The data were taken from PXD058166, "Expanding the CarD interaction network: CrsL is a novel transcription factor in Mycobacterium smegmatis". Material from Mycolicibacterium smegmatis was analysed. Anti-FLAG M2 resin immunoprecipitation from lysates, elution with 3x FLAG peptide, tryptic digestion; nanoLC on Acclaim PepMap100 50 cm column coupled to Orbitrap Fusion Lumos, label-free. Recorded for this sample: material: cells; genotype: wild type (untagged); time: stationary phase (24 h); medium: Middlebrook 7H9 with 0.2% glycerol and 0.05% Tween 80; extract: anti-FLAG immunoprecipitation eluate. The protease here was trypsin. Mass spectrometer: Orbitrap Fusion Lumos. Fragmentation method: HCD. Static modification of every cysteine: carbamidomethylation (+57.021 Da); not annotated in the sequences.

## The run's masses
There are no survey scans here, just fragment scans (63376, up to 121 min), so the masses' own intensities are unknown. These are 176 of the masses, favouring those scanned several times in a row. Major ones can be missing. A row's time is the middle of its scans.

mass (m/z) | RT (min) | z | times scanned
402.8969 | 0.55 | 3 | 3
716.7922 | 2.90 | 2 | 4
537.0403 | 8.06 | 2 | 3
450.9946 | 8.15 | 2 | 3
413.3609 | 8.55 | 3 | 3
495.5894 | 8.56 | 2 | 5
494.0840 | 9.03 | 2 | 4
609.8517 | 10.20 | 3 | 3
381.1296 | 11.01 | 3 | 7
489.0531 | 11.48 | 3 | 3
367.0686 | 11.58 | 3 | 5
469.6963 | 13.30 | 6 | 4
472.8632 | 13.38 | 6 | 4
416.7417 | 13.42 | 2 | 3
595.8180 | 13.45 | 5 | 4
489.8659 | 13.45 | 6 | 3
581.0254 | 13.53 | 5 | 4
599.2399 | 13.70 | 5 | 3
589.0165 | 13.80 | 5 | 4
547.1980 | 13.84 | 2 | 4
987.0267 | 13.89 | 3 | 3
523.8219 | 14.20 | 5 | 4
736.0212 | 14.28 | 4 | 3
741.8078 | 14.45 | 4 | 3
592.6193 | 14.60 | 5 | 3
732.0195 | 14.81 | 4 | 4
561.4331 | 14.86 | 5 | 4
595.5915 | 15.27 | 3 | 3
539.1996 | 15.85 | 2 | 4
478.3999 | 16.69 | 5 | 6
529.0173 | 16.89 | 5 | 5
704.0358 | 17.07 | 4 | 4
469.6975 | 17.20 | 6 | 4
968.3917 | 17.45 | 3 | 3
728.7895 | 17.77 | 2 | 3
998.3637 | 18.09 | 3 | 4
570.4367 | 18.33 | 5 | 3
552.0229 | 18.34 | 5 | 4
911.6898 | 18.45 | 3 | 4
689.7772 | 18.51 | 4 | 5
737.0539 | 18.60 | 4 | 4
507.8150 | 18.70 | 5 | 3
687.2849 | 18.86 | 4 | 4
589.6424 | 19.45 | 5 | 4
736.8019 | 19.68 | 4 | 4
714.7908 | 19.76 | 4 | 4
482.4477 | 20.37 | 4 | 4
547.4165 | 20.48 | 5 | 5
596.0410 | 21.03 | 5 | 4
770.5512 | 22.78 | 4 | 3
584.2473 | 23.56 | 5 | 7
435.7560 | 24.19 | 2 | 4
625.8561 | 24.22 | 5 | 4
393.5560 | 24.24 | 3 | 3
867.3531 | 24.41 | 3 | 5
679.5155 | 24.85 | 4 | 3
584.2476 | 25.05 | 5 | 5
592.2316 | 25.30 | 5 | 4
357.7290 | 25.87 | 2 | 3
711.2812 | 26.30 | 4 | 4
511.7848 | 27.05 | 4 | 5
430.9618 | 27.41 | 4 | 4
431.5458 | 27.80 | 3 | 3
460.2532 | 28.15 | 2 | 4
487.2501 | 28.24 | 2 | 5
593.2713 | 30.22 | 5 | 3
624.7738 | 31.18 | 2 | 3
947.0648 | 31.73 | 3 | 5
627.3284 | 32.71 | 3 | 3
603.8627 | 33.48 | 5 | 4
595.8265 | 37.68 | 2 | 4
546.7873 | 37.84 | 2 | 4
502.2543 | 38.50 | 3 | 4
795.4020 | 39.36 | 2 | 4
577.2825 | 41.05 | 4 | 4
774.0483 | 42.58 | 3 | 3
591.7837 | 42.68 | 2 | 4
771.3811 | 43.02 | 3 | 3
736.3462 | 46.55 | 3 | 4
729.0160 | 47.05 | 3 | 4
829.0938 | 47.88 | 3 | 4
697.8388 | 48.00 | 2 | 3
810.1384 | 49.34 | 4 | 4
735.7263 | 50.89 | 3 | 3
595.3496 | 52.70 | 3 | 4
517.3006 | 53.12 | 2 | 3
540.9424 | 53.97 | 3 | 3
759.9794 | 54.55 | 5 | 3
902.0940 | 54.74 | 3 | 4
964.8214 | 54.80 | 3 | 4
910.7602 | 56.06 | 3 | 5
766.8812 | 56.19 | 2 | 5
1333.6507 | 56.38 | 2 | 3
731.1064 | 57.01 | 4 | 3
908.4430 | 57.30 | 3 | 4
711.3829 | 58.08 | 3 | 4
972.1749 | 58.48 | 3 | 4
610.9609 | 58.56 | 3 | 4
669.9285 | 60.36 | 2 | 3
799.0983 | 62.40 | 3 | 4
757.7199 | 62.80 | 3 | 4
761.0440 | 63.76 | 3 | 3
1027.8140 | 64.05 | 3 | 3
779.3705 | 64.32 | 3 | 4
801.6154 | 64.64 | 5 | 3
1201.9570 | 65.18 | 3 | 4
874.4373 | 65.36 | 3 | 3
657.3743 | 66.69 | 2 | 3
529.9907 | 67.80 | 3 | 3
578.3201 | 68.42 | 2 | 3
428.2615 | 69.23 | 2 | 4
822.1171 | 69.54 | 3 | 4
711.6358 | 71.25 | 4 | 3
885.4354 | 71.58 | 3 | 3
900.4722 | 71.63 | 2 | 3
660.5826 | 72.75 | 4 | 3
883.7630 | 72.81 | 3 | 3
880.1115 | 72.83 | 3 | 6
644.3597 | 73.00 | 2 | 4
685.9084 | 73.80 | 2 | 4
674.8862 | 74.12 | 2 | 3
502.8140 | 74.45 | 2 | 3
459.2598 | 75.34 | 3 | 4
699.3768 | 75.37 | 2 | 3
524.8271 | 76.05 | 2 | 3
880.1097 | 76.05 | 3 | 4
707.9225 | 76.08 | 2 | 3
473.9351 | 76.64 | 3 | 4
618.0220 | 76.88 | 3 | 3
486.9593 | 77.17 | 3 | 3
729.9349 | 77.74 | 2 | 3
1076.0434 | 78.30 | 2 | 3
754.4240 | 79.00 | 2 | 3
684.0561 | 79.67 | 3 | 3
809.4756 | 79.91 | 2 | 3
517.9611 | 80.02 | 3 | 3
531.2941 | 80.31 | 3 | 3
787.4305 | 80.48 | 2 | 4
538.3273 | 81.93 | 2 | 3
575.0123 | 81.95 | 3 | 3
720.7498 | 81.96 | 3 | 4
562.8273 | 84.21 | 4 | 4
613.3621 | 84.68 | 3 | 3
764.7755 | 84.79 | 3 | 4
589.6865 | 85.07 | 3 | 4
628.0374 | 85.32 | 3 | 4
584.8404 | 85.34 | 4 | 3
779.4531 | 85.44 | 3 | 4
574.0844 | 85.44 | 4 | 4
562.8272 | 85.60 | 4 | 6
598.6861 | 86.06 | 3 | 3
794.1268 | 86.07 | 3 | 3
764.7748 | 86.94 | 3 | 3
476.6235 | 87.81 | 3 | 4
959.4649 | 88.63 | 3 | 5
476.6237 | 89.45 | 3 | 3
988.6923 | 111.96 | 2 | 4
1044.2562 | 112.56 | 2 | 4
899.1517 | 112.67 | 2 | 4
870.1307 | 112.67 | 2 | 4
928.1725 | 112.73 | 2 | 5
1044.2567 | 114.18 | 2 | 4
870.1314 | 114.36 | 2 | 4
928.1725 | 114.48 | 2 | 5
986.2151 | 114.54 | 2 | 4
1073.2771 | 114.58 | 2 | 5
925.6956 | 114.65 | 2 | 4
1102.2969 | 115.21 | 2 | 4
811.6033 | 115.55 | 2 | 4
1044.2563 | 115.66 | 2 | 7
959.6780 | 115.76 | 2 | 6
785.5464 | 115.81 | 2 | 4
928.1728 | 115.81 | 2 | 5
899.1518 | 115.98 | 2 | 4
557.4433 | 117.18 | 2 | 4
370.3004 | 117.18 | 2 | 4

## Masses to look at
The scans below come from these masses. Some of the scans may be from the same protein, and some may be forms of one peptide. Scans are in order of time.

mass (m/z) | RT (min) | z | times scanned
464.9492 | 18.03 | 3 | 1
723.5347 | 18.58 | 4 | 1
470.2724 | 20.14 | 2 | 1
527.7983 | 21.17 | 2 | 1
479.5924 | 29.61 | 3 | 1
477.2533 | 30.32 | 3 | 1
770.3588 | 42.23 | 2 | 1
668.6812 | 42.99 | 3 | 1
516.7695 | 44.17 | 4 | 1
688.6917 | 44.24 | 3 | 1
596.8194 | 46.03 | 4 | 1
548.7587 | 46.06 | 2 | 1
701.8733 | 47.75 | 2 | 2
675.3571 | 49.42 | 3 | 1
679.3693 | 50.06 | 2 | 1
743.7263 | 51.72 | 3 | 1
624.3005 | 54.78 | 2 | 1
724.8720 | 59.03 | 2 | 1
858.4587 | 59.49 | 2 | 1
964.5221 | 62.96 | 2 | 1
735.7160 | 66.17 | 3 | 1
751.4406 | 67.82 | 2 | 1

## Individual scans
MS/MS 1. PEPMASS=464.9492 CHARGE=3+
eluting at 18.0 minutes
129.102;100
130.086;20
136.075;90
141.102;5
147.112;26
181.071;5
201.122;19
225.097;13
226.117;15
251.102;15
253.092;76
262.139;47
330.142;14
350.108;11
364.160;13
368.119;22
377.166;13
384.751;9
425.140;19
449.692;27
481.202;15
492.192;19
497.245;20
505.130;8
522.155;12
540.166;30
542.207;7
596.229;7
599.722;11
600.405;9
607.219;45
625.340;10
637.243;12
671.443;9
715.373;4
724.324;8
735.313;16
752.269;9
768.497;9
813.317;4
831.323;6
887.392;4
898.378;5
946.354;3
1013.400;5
Likeliest peptide: GRPADKPALLGAVK
Probability: 90%
Peak labels: 147.11 y1 | 600.41 y6 | 671.44 y7 | 768.50 y8 | 384.75 y8^2 | 497.25 b5 | 625.34 b6 | 129.10 y1-H2O | 130.09 y1-NH3

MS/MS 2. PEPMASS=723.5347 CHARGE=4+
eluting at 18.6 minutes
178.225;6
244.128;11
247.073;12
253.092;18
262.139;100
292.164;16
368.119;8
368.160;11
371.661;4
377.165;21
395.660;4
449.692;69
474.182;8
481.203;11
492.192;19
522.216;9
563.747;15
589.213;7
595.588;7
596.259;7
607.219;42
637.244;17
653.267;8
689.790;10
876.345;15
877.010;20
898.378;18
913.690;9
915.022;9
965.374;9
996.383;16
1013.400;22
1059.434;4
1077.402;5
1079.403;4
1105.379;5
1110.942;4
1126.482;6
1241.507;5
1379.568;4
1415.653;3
Likeliest peptide: unidentified

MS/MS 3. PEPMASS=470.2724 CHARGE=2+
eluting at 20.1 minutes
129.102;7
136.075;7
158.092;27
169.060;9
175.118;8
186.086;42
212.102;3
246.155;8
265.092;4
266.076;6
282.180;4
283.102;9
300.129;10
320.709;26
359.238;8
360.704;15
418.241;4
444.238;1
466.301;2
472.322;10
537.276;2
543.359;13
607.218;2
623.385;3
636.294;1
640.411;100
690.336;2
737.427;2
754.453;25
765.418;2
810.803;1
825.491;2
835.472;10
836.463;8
Likeliest peptide: NANPALIAR
Probability: 99%
Peak labels: 175.12 y1 | 246.16 y2 | 359.24 y3 | 472.32 y4 | 543.36 y5 | 640.41 y6 | 320.71 y6^2 | 754.45 y7 | 825.49 y8 | 186.09 b2 | 300.13 b3 | 765.42 b8 | 623.39 y6-NH3 | 737.43 y7-NH3 | 169.06 b2-NH3 | 283.10 b3-NH3 | 158.09 a2 | 212.10 int(NP) | 282.18 int(PAL) | 466.30 int(PALIA)

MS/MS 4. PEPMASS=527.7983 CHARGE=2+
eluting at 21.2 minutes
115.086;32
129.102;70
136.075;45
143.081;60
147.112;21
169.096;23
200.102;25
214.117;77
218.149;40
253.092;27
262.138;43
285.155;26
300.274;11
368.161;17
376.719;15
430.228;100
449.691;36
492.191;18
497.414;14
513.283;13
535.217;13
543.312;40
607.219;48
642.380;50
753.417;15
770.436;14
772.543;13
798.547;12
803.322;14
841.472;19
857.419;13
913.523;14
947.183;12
Likeliest peptide: AAAAQVLPDAK
Probability: 99%
Peak labels: 147.11 y1 | 218.15 y2 | 430.23 y4 | 543.31 y5 | 642.38 y6 | 770.44 y7 | 841.47 y8 | 143.08 b2 | 214.12 b3 | 285.16 b4 | 129.10 y1-H2O | 753.42 y7-NH3 | 376.72 y7-H2O^2 | 115.09 a2 | 200.10 int(AQ)

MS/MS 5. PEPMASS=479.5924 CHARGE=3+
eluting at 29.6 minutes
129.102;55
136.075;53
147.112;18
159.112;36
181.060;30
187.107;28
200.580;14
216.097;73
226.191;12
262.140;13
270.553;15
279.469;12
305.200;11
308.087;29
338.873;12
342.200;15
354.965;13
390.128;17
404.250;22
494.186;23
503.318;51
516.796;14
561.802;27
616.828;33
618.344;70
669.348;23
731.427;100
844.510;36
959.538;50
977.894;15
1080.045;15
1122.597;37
Likeliest peptide: VSQYDIIDVKEK
Probability: 99%
Peak labels: 147.11 y1 | 404.25 y3 | 503.32 y4 | 618.34 y5 | 731.43 y6 | 844.51 y7 | 959.54 y8 | 1122.60 y9 | 561.80 y9^2 | 669.35 y11^2 | 187.11 b2 | 129.10 y1-H2O | 616.83 y10-H2O^2 | 159.11 a2 | 216.10 int(SQ) | 342.20 int(DII) | 494.19 int(SQYD) | 136.08 immonium Y

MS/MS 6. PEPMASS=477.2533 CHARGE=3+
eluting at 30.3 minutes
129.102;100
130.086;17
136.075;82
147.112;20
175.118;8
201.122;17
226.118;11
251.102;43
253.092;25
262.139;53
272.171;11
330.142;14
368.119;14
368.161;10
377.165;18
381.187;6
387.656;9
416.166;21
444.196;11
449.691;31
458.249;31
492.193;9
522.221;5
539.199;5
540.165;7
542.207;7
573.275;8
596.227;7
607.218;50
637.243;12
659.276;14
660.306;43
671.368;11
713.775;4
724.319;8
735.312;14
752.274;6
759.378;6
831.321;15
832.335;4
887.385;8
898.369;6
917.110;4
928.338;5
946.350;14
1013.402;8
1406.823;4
Likeliest peptide: LKVNDTVSDWPR
Probability: 90%
Peak labels: 175.12 y1 | 272.17 y2 | 458.25 y3 | 573.28 y4 | 660.31 y5 | 759.38 y6 | 671.37 b6

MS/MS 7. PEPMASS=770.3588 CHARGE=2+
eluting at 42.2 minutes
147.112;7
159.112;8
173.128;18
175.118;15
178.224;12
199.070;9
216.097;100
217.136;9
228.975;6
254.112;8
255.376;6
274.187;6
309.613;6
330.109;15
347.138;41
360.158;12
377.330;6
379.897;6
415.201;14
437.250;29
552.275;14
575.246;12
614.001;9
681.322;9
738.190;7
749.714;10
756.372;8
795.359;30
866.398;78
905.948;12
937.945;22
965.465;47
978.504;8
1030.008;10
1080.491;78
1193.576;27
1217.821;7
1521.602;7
Likeliest peptide: TNMLDVANEDYVR
Probability: 99%
Peak labels: 175.12 y1 | 274.19 y2 | 437.25 y3 | 552.28 y4 | 681.32 y5 | 795.36 y6 | 866.40 y7 | 965.47 y8 | 1080.49 y9 | 1193.58 y10 | 216.10 b2 | 347.14 b3 | 575.25 b5 | 199.07 b2-NH3 | 330.11 b3-NH3 | 360.16 int(MLD)

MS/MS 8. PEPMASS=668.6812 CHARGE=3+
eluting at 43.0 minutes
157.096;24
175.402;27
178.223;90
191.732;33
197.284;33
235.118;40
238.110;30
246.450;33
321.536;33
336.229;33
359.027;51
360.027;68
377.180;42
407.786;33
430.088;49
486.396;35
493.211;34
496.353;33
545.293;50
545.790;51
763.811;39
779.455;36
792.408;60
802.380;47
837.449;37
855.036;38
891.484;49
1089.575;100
Likeliest peptide: SPGGIFNELPTVSEETAKK
Probability: 60%
Peak labels: 792.41 y7 | 891.48 y8 | 1089.58 y10 | 545.29 y10^2 | 802.38 b8 | 157.10 a2 | 545.79 y10^2 13C

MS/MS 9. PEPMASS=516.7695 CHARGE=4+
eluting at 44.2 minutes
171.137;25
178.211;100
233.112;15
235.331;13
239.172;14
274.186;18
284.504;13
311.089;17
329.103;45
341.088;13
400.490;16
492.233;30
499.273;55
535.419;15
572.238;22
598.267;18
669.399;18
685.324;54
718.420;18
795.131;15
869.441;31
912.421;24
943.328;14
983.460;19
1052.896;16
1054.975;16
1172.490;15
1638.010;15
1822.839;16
Likeliest peptide: RDGDQILAVIAGSAVNHDGR
Probability: 90%
Peak labels: 598.27 y5 | 912.42 y9 | 983.46 y10 | 492.23 y10^2 | 572.24 b5 | 685.32 b6 | 869.44 b8

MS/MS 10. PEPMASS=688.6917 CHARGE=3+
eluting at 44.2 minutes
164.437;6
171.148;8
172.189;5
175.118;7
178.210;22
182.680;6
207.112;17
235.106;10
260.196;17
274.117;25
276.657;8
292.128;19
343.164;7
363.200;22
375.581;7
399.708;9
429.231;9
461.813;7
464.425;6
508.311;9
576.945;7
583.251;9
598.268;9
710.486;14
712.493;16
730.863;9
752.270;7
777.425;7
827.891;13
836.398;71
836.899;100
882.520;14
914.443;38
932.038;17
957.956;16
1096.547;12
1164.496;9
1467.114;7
Likeliest peptide: RDGDQILAVIAGSAVNHDGR
Probability: 90%
Peak labels: 175.12 y1 | 598.27 y5 | 1096.55 y11 | 343.16 b6^2 | 399.71 b7^2

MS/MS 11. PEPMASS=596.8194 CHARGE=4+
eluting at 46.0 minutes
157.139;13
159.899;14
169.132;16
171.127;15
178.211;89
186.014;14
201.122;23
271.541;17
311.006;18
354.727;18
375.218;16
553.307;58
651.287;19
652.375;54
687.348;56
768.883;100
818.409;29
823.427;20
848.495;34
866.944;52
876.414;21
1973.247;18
Likeliest peptide: RLPADVPVYGLERVEGSIEER
Probability: 90%
Peak labels: 687.35 y12^2 | 768.88 y13^2 | 818.41 y14^2 | 866.94 y15^2 | 553.31 b5 | 652.38 b6 | 375.22 b7^2 | 848.50 b8 | 201.12 int(SI)

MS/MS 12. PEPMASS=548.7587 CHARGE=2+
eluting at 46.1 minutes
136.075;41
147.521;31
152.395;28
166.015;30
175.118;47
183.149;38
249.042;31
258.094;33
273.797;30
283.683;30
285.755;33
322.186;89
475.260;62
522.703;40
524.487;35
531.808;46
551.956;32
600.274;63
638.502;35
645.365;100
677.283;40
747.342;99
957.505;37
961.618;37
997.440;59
Likeliest peptide: VSYFYDFR
Probability: 99%
Peak labels: 175.12 y1 | 322.19 y2 | 600.27 y4 | 747.34 y5 | 997.44 y7 | 136.08 immonium Y

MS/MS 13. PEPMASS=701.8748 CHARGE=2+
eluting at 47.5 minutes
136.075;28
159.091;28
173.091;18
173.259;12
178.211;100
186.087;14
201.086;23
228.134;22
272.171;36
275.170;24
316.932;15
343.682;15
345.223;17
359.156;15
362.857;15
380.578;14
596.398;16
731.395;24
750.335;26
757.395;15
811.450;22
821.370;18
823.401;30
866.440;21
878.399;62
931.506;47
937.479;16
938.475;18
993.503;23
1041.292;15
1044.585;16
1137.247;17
Likeliest peptide: AEGTITVEDVLGAK
Probability: 90%
Peak labels: 275.17 y3 | 731.40 y7 | 931.51 y9 | 1044.59 y10 | 201.09 b2 | 359.16 b4 | 173.09 a2
Further peaks fit a co-eluting peptide: DRYDTVAGPANAAANLTLGLTHSPEPR, 4+, precursor 702.61. Ions: 272.17 y2 | 750.34 b6 | 821.37 b7 | 823.40 y7 | 878.40 b8 | 993.50 y9

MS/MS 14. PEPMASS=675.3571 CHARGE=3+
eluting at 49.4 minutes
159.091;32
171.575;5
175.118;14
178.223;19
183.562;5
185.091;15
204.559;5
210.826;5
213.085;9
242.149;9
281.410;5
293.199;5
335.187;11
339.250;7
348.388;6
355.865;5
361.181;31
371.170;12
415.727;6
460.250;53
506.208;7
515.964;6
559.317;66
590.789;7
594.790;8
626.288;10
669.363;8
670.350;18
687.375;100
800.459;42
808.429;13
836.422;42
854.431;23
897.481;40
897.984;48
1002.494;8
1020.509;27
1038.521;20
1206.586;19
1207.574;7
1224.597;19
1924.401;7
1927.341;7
Likeliest peptide: ETAGERPIPSWLQVVGER
Probability: 99%
Peak labels: 175.12 y1 | 361.18 y3 | 460.25 y4 | 559.32 y5 | 687.38 y6 | 800.46 y7 | 897.48 y16^2 | 854.43 b8 | 1038.52 b10 | 1224.60 b11 | 670.35 y6-NH3 | 335.19 y6-H2O^2 | 213.09 b2-H2O | 626.29 b6-H2O | 836.42 b8-H2O | 1020.51 b10-H2O | 1206.59 b11-H2O | 1207.57 b11-NH3 | 185.09 int(PS) | 242.15 int(LQ) | 371.17 int(PSW) | 159.09 immonium W | 897.98 y16^2 13C

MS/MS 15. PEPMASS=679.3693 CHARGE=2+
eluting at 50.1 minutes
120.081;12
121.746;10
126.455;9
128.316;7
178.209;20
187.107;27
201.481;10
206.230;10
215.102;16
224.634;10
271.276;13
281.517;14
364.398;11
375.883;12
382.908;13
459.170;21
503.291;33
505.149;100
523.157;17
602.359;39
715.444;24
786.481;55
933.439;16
Likeliest peptide: DVEDIAIVGVATR
Probability: 99%
Peak labels: 503.29 y5 | 602.36 y6 | 715.44 y7 | 786.48 y8 | 215.10 b2 | 459.17 b4 | 187.11 a2

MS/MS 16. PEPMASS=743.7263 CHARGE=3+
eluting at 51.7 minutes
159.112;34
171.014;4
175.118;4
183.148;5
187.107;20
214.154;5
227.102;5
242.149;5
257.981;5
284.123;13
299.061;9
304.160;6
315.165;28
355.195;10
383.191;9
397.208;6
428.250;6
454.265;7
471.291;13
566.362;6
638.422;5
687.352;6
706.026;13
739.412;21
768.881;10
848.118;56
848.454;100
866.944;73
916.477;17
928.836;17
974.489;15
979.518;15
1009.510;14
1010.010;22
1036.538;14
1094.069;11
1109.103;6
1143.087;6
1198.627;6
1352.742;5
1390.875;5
Likeliest peptide: LPADVPVYGLERVEGSIEER isolated at M+1
Probability: 90%
Peak labels: 175.12 y1 | 304.16 y2 | 687.35 y12^2 | 768.88 y13^2 | 866.94 y15^2 | 916.48 y16^2 | 1009.51 y18^2 | 397.21 b4 | 183.15 a2 | 284.12 int(PAD) | 383.19 int(PADV) | 1010.01 y18^2 13C

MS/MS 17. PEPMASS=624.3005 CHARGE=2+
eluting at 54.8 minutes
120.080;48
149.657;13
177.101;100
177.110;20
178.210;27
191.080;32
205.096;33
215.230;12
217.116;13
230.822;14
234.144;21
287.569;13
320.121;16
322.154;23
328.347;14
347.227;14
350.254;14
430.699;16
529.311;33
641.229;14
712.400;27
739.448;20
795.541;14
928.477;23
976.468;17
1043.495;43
Likeliest peptide: GFDSEFFALSK
Probability: 99%
Peak labels: 234.14 y2 | 347.23 y3 | 712.40 y6 | 928.48 y8 | 1043.50 y9 | 205.10 b2 | 320.12 b3 | 217.12 y2-NH3 | 177.10 a2 | 120.08 immonium F

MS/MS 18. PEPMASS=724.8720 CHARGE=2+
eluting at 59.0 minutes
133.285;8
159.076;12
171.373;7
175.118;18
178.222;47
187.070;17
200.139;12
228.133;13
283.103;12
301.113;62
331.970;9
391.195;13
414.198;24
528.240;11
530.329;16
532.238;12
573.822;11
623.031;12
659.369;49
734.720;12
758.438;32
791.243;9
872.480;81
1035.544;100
Likeliest peptide: DANLYNVEELIR
Probability: 99%
Peak labels: 175.12 y1 | 530.33 y4 | 659.37 y5 | 758.44 y6 | 872.48 y7 | 1035.54 y8 | 187.07 b2 | 301.11 b3 | 414.20 b4 | 283.10 b3-H2O | 159.08 a2 | 200.14 int(NL-CO) | 228.13 int(NL) | 391.20 int(NLY)

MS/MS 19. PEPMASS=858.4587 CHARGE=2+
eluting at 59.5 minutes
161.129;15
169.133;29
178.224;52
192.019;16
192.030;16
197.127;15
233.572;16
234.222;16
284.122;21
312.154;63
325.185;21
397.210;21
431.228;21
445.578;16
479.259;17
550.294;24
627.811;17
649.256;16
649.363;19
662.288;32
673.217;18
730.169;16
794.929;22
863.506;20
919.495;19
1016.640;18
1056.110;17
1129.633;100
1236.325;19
Likeliest peptide: GAPVDFPLNGVVAGFQK
Probability: 90%
Peak labels: 479.26 y4 | 550.29 y5 | 649.36 y6 | 919.50 y9 | 1129.63 y11 | 325.19 b4 | 312.15 int(PVD)

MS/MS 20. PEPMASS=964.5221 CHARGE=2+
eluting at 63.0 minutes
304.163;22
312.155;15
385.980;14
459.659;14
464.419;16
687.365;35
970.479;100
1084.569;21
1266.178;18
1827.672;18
Likeliest peptide: FVGLIDTVLPGEPIDQSK
Probability: 60%
Peak labels: 687.37 y6 | 970.48 y9 | 304.16 b3

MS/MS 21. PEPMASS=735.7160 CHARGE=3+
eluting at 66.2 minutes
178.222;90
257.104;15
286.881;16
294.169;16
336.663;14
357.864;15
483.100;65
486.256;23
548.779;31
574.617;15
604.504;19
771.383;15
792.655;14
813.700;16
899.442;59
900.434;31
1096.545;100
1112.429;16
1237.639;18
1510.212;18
Likeliest peptide: VSADLGLDQPLPVQYVTMMK
Probability: 90%
Peak labels: 900.43 y7 | 1096.55 y9 | 548.78 y9^2 | 486.26 b5 | 771.38 b8 | 899.44 b9

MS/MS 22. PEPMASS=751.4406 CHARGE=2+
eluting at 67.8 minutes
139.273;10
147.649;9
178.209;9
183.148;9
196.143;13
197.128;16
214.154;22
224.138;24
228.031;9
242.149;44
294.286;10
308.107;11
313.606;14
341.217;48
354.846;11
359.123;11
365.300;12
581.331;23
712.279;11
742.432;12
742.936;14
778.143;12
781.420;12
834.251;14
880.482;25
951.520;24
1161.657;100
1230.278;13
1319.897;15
Likeliest peptide: QLVPLAVSAFLTSR
Probability: 90%
Peak labels: 781.42 y7 | 880.48 y8 | 951.52 y9 | 1161.66 y11 | 581.33 y11^2 | 242.15 b2 | 341.22 b3 | 224.14 b2-H2O | 214.15 a2 | 742.43 precursor-H2O^2 | 197.13 int(VP) | 742.94 precursor-H2O^2 13C

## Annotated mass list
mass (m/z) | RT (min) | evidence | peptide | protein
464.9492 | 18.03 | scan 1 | GRPADKPALLGAVK | pks13
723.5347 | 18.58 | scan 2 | unknown | -
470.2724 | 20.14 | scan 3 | NANPALIAR | Binding-protein-dependent transport systems inner membrane component (I7G245)
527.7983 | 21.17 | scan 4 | AAAAQVLPDAK | pks13
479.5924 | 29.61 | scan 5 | VSQYDIIDVKEK | rpsD
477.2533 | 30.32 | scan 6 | LKVNDTVSDWPR | pks13
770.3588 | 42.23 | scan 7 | TNMLDVANEDYVR | Binding-protein-dependent transport systems inner membrane component (I7G245)
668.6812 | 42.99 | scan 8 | SPGGIFNELPTVSEETAKK (uncertain) | pks13, if the peptide is right
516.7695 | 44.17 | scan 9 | RDGDQILAVIAGSAVNHDGR | pks13
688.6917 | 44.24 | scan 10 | RDGDQILAVIAGSAVNHDGR | pks13
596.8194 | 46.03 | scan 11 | RLPADVPVYGLERVEGSIEER | pks13
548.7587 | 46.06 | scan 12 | VSYFYDFR | pks13
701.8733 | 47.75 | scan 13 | AEGTITVEDVLGAK | pks13
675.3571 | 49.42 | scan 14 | ETAGERPIPSWLQVVGER | rpsD
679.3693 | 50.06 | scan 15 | DVEDIAIVGVATR | pks13
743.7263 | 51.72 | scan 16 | LPADVPVYGLERVEGSIEER isolated at M+1 | pks13
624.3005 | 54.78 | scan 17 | GFDSEFFALSK | pks13
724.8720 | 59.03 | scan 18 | DANLYNVEELIR | pks13
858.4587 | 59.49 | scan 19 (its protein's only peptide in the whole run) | GAPVDFPLNGVVAGFQK | Peptidyl-prolyl cis-trans isomerase (A0QXV0) (rests on one peptide)
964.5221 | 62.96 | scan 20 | FVGLIDTVLPGEPIDQSK (uncertain) | pks13, if the peptide is right
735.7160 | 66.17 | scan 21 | VSADLGLDQPLPVQYVTMMK | Binding-protein-dependent transport systems inner membrane component (I7G245)
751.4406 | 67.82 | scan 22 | QLVPLAVSAFLTSR | pks13

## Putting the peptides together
- Scans 1, 4, 6, 9, 10, 11, 12, 13, 15, 16, 17, 18 and 22: 12 peptides of Polyketide synthase PKS13 (pks13, I7FMV0). These scans cover residues 120-132, 190-200, 275-282, 373-392, 450-463, 510-521, 638-651, 1137-1147, 1322-1333, 1530-1543 and 1599-1619 of its 1841 residues. Scans 8 and 20 may belong here too.
- Scans 3, 7 and 21: 3 peptides of Binding-protein-dependent transport systems inner membrane component (MSMEI_0625, I7G245). These scans cover residues 43-71 and 202-214 of its 320 residues.
- Scans 5 and 14: 2 peptides of Small ribosomal subunit protein uS4 (rpsD, A0QSL7). These scans cover residues 132-143 and 155-172 of its 201 residues.